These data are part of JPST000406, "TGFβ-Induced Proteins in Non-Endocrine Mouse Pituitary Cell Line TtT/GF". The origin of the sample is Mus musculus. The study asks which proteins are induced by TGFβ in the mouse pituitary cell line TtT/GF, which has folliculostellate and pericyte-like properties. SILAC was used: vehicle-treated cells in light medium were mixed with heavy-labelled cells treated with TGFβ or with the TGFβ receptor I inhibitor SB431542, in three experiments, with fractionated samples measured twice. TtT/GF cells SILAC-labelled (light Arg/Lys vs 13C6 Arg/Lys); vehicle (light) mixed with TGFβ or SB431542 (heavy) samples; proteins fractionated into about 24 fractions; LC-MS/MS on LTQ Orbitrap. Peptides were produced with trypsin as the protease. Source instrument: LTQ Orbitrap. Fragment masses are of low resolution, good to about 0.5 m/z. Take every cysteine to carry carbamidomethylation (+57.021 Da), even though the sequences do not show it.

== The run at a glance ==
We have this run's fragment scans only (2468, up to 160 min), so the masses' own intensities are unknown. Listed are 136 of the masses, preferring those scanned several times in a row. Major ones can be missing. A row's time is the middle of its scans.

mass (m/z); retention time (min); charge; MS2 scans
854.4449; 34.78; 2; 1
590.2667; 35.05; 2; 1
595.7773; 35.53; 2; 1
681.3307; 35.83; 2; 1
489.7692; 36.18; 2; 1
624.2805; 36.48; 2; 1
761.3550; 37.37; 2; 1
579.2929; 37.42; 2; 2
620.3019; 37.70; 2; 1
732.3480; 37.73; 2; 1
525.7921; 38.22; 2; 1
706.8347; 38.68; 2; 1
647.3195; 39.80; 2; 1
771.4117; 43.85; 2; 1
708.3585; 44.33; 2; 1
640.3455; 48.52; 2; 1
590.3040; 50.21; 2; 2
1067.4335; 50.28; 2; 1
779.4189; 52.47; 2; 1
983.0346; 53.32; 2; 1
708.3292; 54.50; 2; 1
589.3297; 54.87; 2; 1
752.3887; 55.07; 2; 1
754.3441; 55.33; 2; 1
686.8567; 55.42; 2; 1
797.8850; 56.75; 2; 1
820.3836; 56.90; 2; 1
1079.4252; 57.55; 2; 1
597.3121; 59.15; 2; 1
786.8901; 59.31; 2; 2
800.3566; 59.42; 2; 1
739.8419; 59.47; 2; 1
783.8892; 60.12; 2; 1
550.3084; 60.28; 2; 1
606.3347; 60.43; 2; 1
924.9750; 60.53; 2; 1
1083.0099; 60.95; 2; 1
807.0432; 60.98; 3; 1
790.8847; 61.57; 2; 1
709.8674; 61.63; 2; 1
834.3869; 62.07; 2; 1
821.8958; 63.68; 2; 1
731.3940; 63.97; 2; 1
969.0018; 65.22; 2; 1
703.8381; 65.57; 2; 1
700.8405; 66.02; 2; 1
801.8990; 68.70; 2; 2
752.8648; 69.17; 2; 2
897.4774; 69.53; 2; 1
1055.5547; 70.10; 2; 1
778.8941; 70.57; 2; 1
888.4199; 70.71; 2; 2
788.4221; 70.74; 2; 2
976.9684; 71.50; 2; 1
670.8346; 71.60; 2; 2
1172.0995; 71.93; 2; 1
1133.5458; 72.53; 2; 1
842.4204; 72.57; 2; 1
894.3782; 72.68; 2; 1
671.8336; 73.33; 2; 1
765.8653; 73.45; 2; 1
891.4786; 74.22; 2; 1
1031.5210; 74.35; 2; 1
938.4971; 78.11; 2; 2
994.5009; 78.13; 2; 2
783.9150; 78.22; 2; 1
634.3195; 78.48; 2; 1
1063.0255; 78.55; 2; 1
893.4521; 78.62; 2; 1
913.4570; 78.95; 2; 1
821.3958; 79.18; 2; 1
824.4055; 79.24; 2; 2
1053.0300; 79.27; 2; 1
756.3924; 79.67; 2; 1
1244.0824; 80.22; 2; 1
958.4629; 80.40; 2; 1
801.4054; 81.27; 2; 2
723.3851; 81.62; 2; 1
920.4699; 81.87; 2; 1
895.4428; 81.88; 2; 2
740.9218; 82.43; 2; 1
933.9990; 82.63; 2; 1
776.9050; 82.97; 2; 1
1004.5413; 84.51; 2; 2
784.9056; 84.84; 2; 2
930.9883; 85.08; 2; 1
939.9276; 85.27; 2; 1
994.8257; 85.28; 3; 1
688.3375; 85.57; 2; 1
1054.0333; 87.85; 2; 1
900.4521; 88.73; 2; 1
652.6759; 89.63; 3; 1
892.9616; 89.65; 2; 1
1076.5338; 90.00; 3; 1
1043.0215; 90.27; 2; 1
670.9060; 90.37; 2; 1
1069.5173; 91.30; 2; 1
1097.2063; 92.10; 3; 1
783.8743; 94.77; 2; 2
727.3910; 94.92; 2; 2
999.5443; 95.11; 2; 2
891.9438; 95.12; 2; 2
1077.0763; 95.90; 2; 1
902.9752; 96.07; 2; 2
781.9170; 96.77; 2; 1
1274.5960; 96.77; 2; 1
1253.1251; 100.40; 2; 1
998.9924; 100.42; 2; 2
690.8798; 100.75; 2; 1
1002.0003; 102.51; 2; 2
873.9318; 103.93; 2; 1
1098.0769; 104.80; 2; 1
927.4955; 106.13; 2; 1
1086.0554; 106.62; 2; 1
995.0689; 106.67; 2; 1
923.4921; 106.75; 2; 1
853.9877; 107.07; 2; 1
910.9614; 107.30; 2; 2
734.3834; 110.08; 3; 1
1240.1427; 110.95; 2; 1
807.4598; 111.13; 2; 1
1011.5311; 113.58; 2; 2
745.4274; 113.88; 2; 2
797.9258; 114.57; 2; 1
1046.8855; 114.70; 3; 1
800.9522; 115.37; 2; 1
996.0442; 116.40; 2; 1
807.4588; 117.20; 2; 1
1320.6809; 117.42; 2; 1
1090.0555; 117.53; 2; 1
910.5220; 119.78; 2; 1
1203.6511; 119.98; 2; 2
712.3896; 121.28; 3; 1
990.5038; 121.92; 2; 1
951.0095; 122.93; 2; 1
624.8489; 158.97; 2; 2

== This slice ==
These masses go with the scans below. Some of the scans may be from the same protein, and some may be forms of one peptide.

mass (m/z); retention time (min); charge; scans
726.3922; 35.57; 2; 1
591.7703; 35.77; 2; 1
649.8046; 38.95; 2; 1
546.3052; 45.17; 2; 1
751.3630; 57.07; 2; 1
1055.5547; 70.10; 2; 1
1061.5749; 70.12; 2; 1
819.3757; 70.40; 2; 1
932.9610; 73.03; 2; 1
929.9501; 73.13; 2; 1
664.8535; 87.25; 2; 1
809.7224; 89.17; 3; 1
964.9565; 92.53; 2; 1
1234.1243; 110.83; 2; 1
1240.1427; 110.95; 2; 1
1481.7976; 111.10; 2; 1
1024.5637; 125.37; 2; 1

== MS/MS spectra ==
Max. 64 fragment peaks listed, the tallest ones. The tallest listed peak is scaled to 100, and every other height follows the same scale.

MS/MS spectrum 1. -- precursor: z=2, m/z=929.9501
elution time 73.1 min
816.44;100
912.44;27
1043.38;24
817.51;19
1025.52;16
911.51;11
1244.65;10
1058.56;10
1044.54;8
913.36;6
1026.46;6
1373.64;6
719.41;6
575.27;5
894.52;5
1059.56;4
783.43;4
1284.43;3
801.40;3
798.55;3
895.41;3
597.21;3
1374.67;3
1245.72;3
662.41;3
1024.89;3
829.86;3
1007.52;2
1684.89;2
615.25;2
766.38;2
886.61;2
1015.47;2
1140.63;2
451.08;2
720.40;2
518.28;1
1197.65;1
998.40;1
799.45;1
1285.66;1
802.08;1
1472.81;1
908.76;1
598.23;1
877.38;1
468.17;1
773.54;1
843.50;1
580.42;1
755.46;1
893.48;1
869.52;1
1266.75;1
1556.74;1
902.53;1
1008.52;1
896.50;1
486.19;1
Suggested sequence: SLGEVEWELPGSGSQQR
Confidence: secure, 99%
Other contenders: none close
Fragment matches:
- y4, 518.28
- y5, 575.27
- b6-18, 597.21
- b6-18 iso1, 598.23
- b6, 615.25
- y6, 662.41
- y7, 719.41
- y7 iso1, 720.40
- b7-18, 783.43
- y8-18, 798.55
- b7, 801.40
- y8, 816.44
- y8 iso1, 817.51
- y15^2, 829.86
- y9-18, 911.51
- b8-18 or y9-17, 912.44
- b9-18, 1025.52
- b9-18 iso1, 1026.46
- b9, 1043.38
- b9 iso1, 1044.54
- y10, 1058.56
- y10 iso1, 1059.56
- b10, 1140.63
- b11, 1197.65
- y11, 1244.65
- y11 iso1, 1245.72
- y12, 1373.64
- y12 iso1, 1374.67
- b15, 1556.74
- b16, 1684.89

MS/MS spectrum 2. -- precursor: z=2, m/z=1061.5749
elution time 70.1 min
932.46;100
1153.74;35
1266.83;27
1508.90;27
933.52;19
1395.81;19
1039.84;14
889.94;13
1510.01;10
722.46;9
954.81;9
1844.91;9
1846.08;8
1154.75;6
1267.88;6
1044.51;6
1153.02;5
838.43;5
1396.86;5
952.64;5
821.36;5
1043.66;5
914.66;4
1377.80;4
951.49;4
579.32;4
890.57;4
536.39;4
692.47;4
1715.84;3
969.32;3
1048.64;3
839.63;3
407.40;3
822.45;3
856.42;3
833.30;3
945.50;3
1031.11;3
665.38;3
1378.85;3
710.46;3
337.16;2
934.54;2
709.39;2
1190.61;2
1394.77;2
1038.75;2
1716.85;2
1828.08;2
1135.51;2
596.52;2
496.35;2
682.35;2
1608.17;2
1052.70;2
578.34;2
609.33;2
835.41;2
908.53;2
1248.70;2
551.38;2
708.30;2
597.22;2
Suggested sequence: TLENGVLELSK(+6)PLGEEEPR(+6)
Confidence: secure, 99%
Other contenders: none close
Fragment matches:
- y3, 407.40
- y4, 536.39
- y5, 665.38
- b7-18, 709.39
- b7-17, 710.46
- y6, 722.46
- y15^2, 833.30
- y7, 835.41
- b8-18, 838.43
- b8, 856.42
- y16^2, 889.94
- y8, 932.46
- y8 iso1, 933.52
- b9-18, 951.49
- b9-17, 952.64
- y17^2, 954.81
- b10-18, 1038.75
- y9-18, 1048.64
- y10, 1153.74
- y10 iso1, 1154.75
- b11, 1190.61
- y11-18, 1248.70
- y11, 1266.83
- y11 iso1, 1267.88
- y12-18, 1377.80
- y12, 1395.81
- y12 iso1, 1396.86
- y13, 1508.90
- y13 iso1, 1510.01
- b16, 1715.84
- b16 iso1, 1716.85
- b17-17, 1828.08
- b17, 1844.91
- b17 iso1, 1846.08

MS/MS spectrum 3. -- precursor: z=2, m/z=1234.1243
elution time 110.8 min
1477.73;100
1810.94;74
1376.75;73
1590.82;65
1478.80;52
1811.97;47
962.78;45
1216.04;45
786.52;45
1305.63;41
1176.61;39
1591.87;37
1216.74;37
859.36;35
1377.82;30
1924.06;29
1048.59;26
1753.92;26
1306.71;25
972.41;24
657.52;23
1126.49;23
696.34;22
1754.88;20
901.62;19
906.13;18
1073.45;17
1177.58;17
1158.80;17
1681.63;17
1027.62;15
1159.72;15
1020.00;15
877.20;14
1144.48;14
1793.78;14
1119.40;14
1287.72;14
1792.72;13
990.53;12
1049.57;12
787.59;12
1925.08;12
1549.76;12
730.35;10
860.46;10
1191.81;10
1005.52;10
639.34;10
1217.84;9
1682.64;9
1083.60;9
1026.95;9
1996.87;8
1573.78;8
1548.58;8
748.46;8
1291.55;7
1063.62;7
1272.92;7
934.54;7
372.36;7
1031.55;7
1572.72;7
Suggested sequence: ETAIELGYLTAEQFDEWVKPK
Confidence: secure, 99%
Other contenders: none close
Fragment matches:
- y3, 372.36
- b6-18, 639.34
- y5 or b6, 657.52
- b7-18, 696.34
- y6, 786.52
- y6 iso1, 787.59
- y7, 901.62
- y15^2, 906.13
- y16^2, 962.78
- b9-18, 972.41
- b9, 990.53
- y8-17, 1031.55
- y8, 1048.59
- y8 iso1, 1049.57
- a10, 1063.62
- y18^2, 1083.60
- y19^2, 1119.40
- y9, 1176.61
- y9 iso1, 1177.58
- y10-18, 1287.72
- b12, 1291.55
- y10, 1305.63
- y10 iso1, 1306.71
- y11, 1376.75
- y11 iso1, 1377.82
- y12, 1477.73
- y12 iso1, 1478.80
- b14-17, 1549.76
- y13-18, 1572.72
- y13-17, 1573.78
- y13, 1590.82
- y13 iso1, 1591.87
- y14, 1753.92
- y14 iso1, 1754.88
- y15, 1810.94
- y15 iso1, 1811.97
- y16, 1924.06
- y16 iso1, 1925.08
- b17, 1996.87

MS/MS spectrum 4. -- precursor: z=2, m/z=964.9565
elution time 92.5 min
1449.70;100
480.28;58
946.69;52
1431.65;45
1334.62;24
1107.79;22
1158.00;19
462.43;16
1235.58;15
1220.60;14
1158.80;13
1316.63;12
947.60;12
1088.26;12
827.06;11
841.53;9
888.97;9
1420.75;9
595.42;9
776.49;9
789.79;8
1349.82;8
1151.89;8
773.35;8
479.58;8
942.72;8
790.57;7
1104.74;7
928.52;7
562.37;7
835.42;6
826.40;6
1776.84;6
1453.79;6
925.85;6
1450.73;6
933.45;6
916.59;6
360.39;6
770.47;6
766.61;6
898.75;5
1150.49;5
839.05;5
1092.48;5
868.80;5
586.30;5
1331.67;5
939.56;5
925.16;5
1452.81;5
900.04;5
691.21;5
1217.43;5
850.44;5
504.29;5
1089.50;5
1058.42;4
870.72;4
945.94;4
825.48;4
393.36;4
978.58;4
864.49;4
Suggested sequence: EFTMAEIEHFVDPTEK(+6)
Confidence: secure, 99%
Other contenders: none close
Fragment matches:
- y4, 480.28
- b5-18, 562.37
- y5, 595.42
- b6-18, 691.21
- y13^2, 776.49
- y14^2, 827.06
- y7, 841.53
- b15^2, 888.97
- b8-18, 933.45
- y8, 978.58
- y10, 1220.60
- b10, 1235.58
- b11-18, 1316.63
- y11-18, 1331.67
- b11, 1334.62
- y11, 1349.82
- y12, 1420.75
- b12-18, 1431.65
- b12, 1449.70
- b12 iso1, 1450.73
- b15, 1776.84

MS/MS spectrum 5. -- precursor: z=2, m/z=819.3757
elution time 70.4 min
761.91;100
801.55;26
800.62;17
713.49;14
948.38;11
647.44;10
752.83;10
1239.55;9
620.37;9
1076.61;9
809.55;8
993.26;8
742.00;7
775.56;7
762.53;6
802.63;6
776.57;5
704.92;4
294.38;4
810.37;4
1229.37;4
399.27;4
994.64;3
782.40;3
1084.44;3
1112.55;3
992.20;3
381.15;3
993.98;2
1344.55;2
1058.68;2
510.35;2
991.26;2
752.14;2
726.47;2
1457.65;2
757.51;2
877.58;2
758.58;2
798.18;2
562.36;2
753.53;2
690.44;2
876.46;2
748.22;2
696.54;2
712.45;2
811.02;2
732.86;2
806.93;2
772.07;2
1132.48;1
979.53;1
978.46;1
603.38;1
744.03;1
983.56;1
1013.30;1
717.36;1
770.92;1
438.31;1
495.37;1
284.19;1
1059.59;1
Suggested sequence: DPWYQWDHSELR(+6)
Confidence: secure, 99%
Other contenders: none close
Fragment matches:
- y2, 294.38
- b3-18, 381.15
- b3, 399.27
- y4, 510.35
- y9^2, 620.37
- y5, 647.44
- y10^2, 713.49
- y11-18^2, 752.83
- y11^2, 761.91
- y6, 762.53
- y7, 948.38
- y8-18, 1058.68
- y8, 1076.61
- y9, 1239.55
- b10, 1344.55

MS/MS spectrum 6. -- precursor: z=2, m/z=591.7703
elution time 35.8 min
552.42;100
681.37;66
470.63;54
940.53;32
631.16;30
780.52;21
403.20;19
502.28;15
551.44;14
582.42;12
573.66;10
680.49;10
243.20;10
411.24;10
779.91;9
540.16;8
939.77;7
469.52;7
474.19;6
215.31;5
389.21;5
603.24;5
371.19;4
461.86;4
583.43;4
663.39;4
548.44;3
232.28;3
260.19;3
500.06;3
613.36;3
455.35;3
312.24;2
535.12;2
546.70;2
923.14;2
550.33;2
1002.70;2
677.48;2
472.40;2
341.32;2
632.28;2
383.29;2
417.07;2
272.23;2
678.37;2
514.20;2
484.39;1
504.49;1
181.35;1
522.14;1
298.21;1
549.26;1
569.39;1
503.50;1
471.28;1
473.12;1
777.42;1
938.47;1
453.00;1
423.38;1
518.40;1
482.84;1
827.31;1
Suggested sequence: LECVEPNCR(+6)
Confidence: secure, 99%
Other contenders: none close
Fragment matches:
- a2, 215.31
- b2, 243.20
- b3, 403.20
- y3, 455.35
- y7-18^2, 461.86
- y7^2, 470.63
- a4, 474.19
- b4, 502.28
- y4, 552.42
- a5, 603.24
- b5-18, 613.36
- b5, 631.16
- b5 iso1, 632.28
- y5-18, 663.39
- y5, 681.37
- y6, 780.52
- y7, 940.53

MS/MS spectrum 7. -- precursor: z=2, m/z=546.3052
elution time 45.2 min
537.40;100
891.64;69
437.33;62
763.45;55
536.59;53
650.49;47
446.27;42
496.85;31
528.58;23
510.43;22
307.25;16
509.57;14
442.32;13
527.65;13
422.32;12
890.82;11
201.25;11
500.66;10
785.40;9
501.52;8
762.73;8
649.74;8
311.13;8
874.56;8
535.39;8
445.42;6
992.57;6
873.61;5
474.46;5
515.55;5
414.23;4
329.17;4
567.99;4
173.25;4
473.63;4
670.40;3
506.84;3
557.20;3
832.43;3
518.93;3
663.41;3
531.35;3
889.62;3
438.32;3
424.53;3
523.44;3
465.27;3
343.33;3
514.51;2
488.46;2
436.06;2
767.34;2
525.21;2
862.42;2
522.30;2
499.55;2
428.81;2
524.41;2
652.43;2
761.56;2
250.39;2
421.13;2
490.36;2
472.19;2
Suggested sequence: VTQLDLDGPK(+6)
Confidence: secure, 99%
Other contenders: none close
Fragment matches:
- a2, 173.25
- b2, 201.25
- y3, 307.25
- b3-18, 311.13
- b3, 329.17
- y4, 422.32
- y8-18^2, 437.33
- b4, 442.32
- y8^2, 446.27
- y9^2, 496.85
- y5, 535.39
- precursor-18^2, 537.40
- y6, 650.49
- b6-18, 652.43
- b6, 670.40
- y7, 763.45
- b7, 785.40
- y8-18, 873.61
- y8-17, 874.56
- y8, 891.64
- y9, 992.57

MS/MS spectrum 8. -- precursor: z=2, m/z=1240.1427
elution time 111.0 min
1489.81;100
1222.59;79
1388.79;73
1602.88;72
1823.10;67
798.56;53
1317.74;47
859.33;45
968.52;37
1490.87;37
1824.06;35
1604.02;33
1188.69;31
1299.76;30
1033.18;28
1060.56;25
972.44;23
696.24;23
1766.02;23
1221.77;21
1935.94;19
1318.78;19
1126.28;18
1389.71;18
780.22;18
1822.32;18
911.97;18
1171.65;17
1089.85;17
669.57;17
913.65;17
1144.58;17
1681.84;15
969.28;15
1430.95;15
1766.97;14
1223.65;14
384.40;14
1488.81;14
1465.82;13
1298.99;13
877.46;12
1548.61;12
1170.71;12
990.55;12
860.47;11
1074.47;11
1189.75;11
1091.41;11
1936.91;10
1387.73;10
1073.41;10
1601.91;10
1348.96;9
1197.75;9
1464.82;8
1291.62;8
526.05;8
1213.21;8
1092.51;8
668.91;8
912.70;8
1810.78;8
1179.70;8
Against scan 3, this peptide measures about 12.04 Da heavier. Recurring here: that scan's b9 and b12. Moved by the same mass: scan 3's y3 to 384.40, y6 to 798.56, y7 to 913.65, y8 to 1060.56, y9 to 1188.69.
Suggested sequence: ETAIELGYLTAEQFDEWVK(+6)PK(+6)
Confidence: secure, 99%
Other contenders: none close
Fragment matches:
- y3, 384.40
- y5, 669.57
- y6, 798.56
- b8-18, 859.33
- b8-18 iso1, 860.47
- b8, 877.46
- y15^2, 911.97
- y7, 913.65
- y16^2, 968.52
- b9, 990.55
- y17^2, 1033.18
- y8, 1060.56
- y18^2, 1089.85
- b11-18, 1144.58
- y9-18, 1170.71
- y9-17, 1171.65
- y9, 1188.69
- y9 iso1, 1189.75
- b12, 1291.62
- y10-18, 1299.76
- y10, 1317.74
- y10 iso1, 1318.78
- y11, 1388.79
- y11 iso1, 1389.71
- y12, 1489.81
- y12 iso1, 1490.87
- y13, 1602.88
- y13 iso1, 1604.02
- b15, 1681.84
- y14, 1766.02
- y14 iso1, 1766.97
- b16, 1810.78
- y15, 1823.10
- y15 iso1, 1824.06
- y16, 1935.94
- y16 iso1, 1936.91

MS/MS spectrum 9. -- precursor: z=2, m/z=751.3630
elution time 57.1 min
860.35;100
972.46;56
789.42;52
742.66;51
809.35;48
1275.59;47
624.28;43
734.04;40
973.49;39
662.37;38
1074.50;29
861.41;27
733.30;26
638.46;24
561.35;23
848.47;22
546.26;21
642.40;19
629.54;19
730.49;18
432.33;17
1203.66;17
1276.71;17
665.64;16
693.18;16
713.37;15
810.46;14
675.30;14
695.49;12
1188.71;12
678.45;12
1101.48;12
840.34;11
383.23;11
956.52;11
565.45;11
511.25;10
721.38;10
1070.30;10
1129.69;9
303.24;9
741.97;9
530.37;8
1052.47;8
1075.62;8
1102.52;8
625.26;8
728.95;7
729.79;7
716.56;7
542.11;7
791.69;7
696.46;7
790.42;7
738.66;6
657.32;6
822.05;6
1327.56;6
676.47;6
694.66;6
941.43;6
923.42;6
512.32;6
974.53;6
Suggested sequence: LISSEYFTEEQR
Confidence: secure, 99%
Other contenders: none close
Fragment matches:
- y2, 303.24
- b4-18, 383.23
- y3, 432.33
- b5, 530.37
- y4, 561.35
- y10^2, 638.46
- y5, 662.37
- b6-18, 675.30
- b6-18 iso1, 676.47
- precursor-18^2, 742.66
- y6, 809.35
- y6 iso1, 810.46
- b7, 840.34
- b8-18, 923.42
- b8, 941.43
- y7, 972.46
- y7 iso1, 973.49
- b9-18, 1052.47
- y8, 1101.48
- y8 iso1, 1102.52
- y10, 1275.59
- y10 iso1, 1276.71
- b11, 1327.56

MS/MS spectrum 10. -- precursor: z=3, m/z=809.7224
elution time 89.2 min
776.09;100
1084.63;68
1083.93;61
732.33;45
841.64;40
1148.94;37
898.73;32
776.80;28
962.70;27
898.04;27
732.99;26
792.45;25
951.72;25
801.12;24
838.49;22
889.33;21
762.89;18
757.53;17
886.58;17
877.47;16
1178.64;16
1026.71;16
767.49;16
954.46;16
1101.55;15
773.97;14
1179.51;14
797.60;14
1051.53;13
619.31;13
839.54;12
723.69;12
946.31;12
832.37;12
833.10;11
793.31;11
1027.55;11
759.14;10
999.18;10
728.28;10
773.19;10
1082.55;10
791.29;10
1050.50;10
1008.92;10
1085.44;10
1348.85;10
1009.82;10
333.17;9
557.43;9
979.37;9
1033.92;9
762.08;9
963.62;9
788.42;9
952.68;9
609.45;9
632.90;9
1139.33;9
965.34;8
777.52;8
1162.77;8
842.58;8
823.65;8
Suggested sequence: MEDQELMSPEHTLETVSFLGK(+6)
Confidence: secure, 99%
Other contenders: none close
Fragment matches:
- y5, 557.43
- y11^2, 619.31
- b6-18, 728.28
- y13^2, 732.33
- y7, 757.53
- y14^2, 776.09
- y15^2, 841.64
- b7, 877.47
- y8 or b15^2, 886.58
- y16^2, 898.04
- y17^2, 962.70
- b17^2, 979.37
- y18^2, 1026.71
- y19^2, 1083.93
- y20^2, 1148.94

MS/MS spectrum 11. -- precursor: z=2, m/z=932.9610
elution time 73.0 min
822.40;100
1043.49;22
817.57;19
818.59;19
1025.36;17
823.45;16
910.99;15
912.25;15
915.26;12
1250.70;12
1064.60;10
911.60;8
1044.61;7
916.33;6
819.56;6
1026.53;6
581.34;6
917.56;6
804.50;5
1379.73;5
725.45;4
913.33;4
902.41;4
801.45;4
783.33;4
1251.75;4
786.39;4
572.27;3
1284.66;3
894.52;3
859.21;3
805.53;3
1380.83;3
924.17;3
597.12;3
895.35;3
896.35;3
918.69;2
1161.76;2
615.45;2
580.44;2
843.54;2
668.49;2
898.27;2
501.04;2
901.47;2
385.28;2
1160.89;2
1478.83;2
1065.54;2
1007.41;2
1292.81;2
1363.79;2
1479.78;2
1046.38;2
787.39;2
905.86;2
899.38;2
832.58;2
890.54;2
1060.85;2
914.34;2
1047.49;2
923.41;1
Against scan 1, this peptide measures about 6.02 Da heavier. Shared peaks include scan 1's b6, b7 and b9. Moved by the same mass: that scan's y5 to 581.34, y6 to 668.49, y7 to 725.45, y8 to 822.40, y10 to 1064.60.
Suggested sequence: SLGEVEWELPGSGSQQR(+6)
Confidence: secure, 99%
Other contenders: none close
Fragment matches:
- y5, 581.34
- b6, 615.45
- y6, 668.49
- y7, 725.45
- b7-18, 783.33
- b7, 801.45
- y8, 822.40
- y8 iso1, 823.45
- precursor-18^2, 924.17
- b9, 1043.49
- b9 iso1, 1044.61
- y10, 1064.60
- y10 iso1, 1065.54
- y11, 1250.70
- y11 iso1, 1251.75
- b12, 1284.66
- y12, 1379.73
- y12 iso1, 1380.83

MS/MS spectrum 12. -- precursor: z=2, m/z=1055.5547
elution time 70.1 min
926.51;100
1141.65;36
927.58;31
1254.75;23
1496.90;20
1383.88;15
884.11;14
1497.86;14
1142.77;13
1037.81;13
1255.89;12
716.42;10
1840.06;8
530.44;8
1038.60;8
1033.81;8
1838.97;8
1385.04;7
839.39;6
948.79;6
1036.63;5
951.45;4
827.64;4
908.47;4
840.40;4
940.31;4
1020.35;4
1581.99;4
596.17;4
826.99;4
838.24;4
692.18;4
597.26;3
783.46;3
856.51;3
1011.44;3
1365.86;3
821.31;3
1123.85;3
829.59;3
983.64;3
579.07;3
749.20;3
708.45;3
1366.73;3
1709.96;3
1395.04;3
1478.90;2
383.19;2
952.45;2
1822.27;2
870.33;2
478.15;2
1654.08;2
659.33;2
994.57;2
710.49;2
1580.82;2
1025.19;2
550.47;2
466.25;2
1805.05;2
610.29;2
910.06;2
Against scan 2, this peptide measures about 12.04 Da lighter. Recurring here: scan 2's b8. Shifted by that mass, divided by the ion's charge: that scan's y10 to 1141.65, y11 to 1254.75, y12 to 1383.88, y13 to 1496.90, y15^2 to 826.99.
Suggested sequence: TLENGVLELSKPLGEEEPR
Confidence: secure, 99%
Other contenders: none close
Fragment matches:
- y3-18, 383.19
- y4, 530.44
- y5, 659.33
- b7-17, 710.49
- y6, 716.42
- y13^2, 749.20
- y15^2, 826.99
- y7, 829.59
- b8-17, 839.39
- b8-17 iso1, 840.40
- b8, 856.51
- y16^2, 884.11
- y8-18, 908.47
- y8, 926.51
- y8 iso1, 927.58
- y17^2, 948.79
- y9-18, 1036.63
- y10, 1141.65
- y10 iso1, 1142.77
- y11, 1254.75
- y11 iso1, 1255.89
- y12-18, 1365.86
- y12, 1383.88
- y12 iso1, 1385.04
- y13-18, 1478.90
- y13, 1496.90
- y13 iso1, 1497.86
- b15, 1580.82
- b16, 1709.96
- b17, 1838.97
- b17 iso1, 1840.06

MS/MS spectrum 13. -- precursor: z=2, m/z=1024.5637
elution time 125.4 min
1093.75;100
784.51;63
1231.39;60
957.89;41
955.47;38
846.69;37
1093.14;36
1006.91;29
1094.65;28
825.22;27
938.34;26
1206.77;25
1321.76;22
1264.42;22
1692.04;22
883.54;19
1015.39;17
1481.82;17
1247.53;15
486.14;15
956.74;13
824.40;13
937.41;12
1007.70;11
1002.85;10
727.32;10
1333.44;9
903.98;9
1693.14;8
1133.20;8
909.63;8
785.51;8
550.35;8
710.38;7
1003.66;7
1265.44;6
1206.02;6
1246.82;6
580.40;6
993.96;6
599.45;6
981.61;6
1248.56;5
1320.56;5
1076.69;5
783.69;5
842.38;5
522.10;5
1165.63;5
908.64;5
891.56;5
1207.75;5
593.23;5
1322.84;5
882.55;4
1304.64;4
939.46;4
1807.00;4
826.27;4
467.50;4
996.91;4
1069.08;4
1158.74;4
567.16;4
Suggested sequence: QLDPLCDIPLVGFINSLK(+6)
Confidence: secure, 99%
Other contenders: none close
Fragment matches:
- y4, 467.50
- b5-17, 550.35
- y5, 580.40
- b6, 727.32
- y7, 784.51
- y7 iso1, 785.51
- b7-18, 824.40
- b7-17, 825.22
- b7-17 iso1, 826.27
- b7, 842.38
- y15^2, 846.69
- y8, 883.54
- y16^2, 903.98
- b8-18, 937.41
- b8-17, 938.34
- b8-17 iso1, 939.46
- b8, 955.47
- precursor-18^2, 1015.39
- y10-17, 1076.69
- y10, 1093.75
- y10 iso1, 1094.65
- b10, 1165.63
- y11, 1206.77
- y11 iso1, 1207.75
- b12-17, 1304.64
- y12, 1321.76
- y12 iso1, 1322.84
- y13, 1481.82
- y15, 1692.04
- y15 iso1, 1693.14
- y16, 1807.00

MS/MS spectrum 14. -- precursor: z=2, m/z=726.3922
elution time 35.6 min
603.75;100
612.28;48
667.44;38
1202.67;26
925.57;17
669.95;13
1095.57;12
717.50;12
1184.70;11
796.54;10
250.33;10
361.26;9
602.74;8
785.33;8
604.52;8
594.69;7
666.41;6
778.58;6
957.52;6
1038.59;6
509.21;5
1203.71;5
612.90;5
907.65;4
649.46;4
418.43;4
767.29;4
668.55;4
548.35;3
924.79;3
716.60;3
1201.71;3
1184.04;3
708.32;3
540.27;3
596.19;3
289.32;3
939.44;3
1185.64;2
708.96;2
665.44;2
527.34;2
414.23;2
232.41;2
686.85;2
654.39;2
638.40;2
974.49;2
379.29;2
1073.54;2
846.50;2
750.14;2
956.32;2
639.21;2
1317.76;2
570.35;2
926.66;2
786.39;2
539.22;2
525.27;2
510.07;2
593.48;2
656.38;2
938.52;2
Suggested sequence: IDQGLEEPGK(+6)EPK(+6)
Confidence: secure, 99%
Other contenders: none close
Fragment matches:
- y2, 250.33
- y3-18, 361.26
- y3, 379.29
- b4, 414.23
- b5-18, 509.21
- b5-18 iso1, 510.07
- b5, 527.34
- y10^2, 548.35
- y11^2, 612.28
- b6-18, 638.40
- y6-18, 649.46
- b6, 656.38
- y6, 667.44
- y6 iso1, 668.55
- y12^2, 669.95
- precursor-18^2, 717.50
- y7-18, 778.58
- b7, 785.33
- b7 iso1, 786.39
- y7, 796.54
- y8-18, 907.65
- y8, 925.57
- y8 iso1, 926.66
- b9, 939.44
- y9, 1038.59
- y10, 1095.57
- b11-18, 1184.70
- b11, 1202.67
- b11 iso1, 1203.71

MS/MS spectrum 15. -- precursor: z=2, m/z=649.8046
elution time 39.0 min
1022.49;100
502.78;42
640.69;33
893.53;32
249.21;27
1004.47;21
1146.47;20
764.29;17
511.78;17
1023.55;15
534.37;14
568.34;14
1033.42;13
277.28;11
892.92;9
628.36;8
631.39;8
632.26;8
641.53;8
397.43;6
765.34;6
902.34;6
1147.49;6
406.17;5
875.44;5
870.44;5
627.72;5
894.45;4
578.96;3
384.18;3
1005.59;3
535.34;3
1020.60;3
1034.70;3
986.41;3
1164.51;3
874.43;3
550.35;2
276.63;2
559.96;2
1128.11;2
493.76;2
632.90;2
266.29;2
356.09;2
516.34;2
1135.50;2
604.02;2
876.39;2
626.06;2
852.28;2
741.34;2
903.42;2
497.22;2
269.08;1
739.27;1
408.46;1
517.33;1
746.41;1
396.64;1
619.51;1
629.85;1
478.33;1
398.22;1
Suggested sequence: YLEEDDHMIK(+6)
Confidence: secure, 99%
Other contenders: none close
Fragment matches:
- a2, 249.21
- y2, 266.29
- b2, 277.28
- y3, 397.43
- b3, 406.17
- y8-18^2, 502.78
- y8^2, 511.78
- y4, 534.37
- y9^2, 568.34
- y5-18, 631.39
- precursor-18^2, 640.69
- y6, 764.29
- b6, 765.34
- a7, 874.43
- y7-18, 875.44
- y7, 893.53
- y7 iso1, 894.45
- b7, 902.34
- b7 iso1, 903.42
- y8-18, 1004.47
- y8-18 iso1, 1005.59
- y8, 1022.49
- y8 iso1, 1023.55
- b8, 1033.42
- b9, 1146.47
- b9 iso1, 1147.49

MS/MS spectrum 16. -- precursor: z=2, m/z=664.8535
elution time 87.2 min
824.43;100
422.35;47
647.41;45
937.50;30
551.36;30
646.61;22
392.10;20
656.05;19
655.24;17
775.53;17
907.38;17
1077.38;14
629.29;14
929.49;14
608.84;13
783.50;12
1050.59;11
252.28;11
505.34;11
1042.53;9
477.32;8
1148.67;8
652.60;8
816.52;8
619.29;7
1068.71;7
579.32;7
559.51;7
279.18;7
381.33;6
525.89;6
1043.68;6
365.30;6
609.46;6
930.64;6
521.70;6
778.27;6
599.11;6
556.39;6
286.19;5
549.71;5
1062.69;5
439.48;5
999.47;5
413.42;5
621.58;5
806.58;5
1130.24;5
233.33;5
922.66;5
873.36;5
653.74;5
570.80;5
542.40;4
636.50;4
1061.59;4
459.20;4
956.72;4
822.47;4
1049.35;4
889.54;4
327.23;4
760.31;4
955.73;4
Suggested sequence: YDLLCLEGLAR(+6)
Confidence: secure, 99%
Other contenders: none close
Fragment matches:
- y2, 252.28
- b2, 279.18
- y3, 365.30
- b3, 392.10
- y4, 422.35
- a4, 477.32
- b4, 505.34
- y9^2, 525.89
- y5, 551.36
- b5-18 or y6-17, 647.41
- precursor-18^2, 656.05
- b6-18, 760.31
- b6, 778.27
- y7, 824.43
- b7-18, 889.54
- b7, 907.38
- y8, 937.50
- y9, 1050.59
- b9, 1077.38

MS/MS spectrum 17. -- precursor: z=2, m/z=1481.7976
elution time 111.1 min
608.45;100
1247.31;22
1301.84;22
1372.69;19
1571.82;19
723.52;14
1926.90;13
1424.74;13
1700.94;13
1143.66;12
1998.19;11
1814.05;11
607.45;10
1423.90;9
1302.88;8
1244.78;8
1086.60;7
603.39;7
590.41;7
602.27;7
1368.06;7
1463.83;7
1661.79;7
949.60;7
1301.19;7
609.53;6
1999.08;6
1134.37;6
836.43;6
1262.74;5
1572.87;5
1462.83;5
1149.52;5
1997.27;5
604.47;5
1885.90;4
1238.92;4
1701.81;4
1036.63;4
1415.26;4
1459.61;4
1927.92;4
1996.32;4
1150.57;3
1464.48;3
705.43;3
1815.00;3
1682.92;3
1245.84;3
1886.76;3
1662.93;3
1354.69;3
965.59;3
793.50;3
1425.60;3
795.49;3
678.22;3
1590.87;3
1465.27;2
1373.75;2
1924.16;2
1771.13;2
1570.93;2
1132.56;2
Suggested sequence: DLLQPEVAVALLEAQAGTGHIIDPATSAR(+6)
Confidence: secure, 99%
Other contenders: none close
Fragment matches:
- y6-18, 590.41
- y6, 608.45
- y6 iso1, 609.53
- y7-18, 705.43
- y7, 723.52
- b7, 795.49
- y8, 836.43
- y9, 949.60
- b9, 965.59
- b10, 1036.63
- y10, 1086.60
- b11-17, 1132.56
- y23^2, 1134.37
- y11, 1143.66
- b11, 1149.52
- b11 iso1, 1150.57
- y25^2, 1247.31
- b12, 1262.74
- y13, 1301.84
- y13 iso1, 1302.88
- y14-18, 1354.69
- y27^2, 1368.06
- y14, 1372.69
- y28^2, 1424.74
- b14, 1462.83
- y16, 1571.82
- b15, 1590.87
- b16, 1661.79
- b16 iso1, 1662.93
- y17-18, 1682.92
- y17, 1700.94
- y17 iso1, 1701.81
- y18, 1814.05
- y18 iso1, 1815.00
- y19, 1926.90
- y19 iso1, 1927.92
- y20, 1998.19
- y20 iso1, 1999.08

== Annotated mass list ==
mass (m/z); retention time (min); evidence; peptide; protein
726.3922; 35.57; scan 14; IDQGLEEPGK(+6)EPK(+6); Nes
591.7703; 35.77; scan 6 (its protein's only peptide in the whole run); LECVEPNCR(+6); Rpl36a (rests on one peptide)
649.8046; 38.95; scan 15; YLEEDDHMIK(+6); Nes
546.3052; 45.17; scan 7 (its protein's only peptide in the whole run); VTQLDLDGPK(+6); Pdap1 (rests on one peptide)
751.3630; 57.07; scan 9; LISSEYFTEEQR; Plec
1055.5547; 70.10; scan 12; TLENGVLELSKPLGEEEPR; Nes
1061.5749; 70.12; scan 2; TLENGVLELSK(+6)PLGEEEPR(+6); Nes
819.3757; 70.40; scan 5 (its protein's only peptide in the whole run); DPWYQWDHSELR(+6); Ndufb8 (rests on one peptide)
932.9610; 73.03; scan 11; SLGEVEWELPGSGSQQR(+6); Nes
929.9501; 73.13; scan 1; SLGEVEWELPGSGSQQR; Nes
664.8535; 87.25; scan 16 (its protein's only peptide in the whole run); YDLLCLEGLAR(+6); Farsb (rests on one peptide)
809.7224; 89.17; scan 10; MEDQELMSPEHTLETVSFLGK(+6); Nes
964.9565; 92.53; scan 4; EFTMAEIEHFVDPTEK(+6); Gars1
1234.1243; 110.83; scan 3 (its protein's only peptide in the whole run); ETAIELGYLTAEQFDEWVKPK; Fh (rests on one peptide)
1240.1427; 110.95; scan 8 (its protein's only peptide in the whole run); ETAIELGYLTAEQFDEWVK(+6)PK(+6); Fh (rests on one peptide)
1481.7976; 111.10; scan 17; DLLQPEVAVALLEAQAGTGHIIDPATSAR(+6); Plec
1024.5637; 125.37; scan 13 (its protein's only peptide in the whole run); QLDPLCDIPLVGFINSLK(+6); Rrp9 (rests on one peptide)

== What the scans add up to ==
- Scans 1, 2, 10, 11, 12, 14 and 15: 5 peptides of Nestin (Nes, Q6P5H2). These scans cover residues 597-636, 897-906, 1216-1232 and 1390-1402 of its 1864 residues.
- Scans 9 and 17: 2 peptides of Plectin (Plec, Q9QXS1). These scans cover residues 3191-3219 and 3400-3411 of its 4691 residues.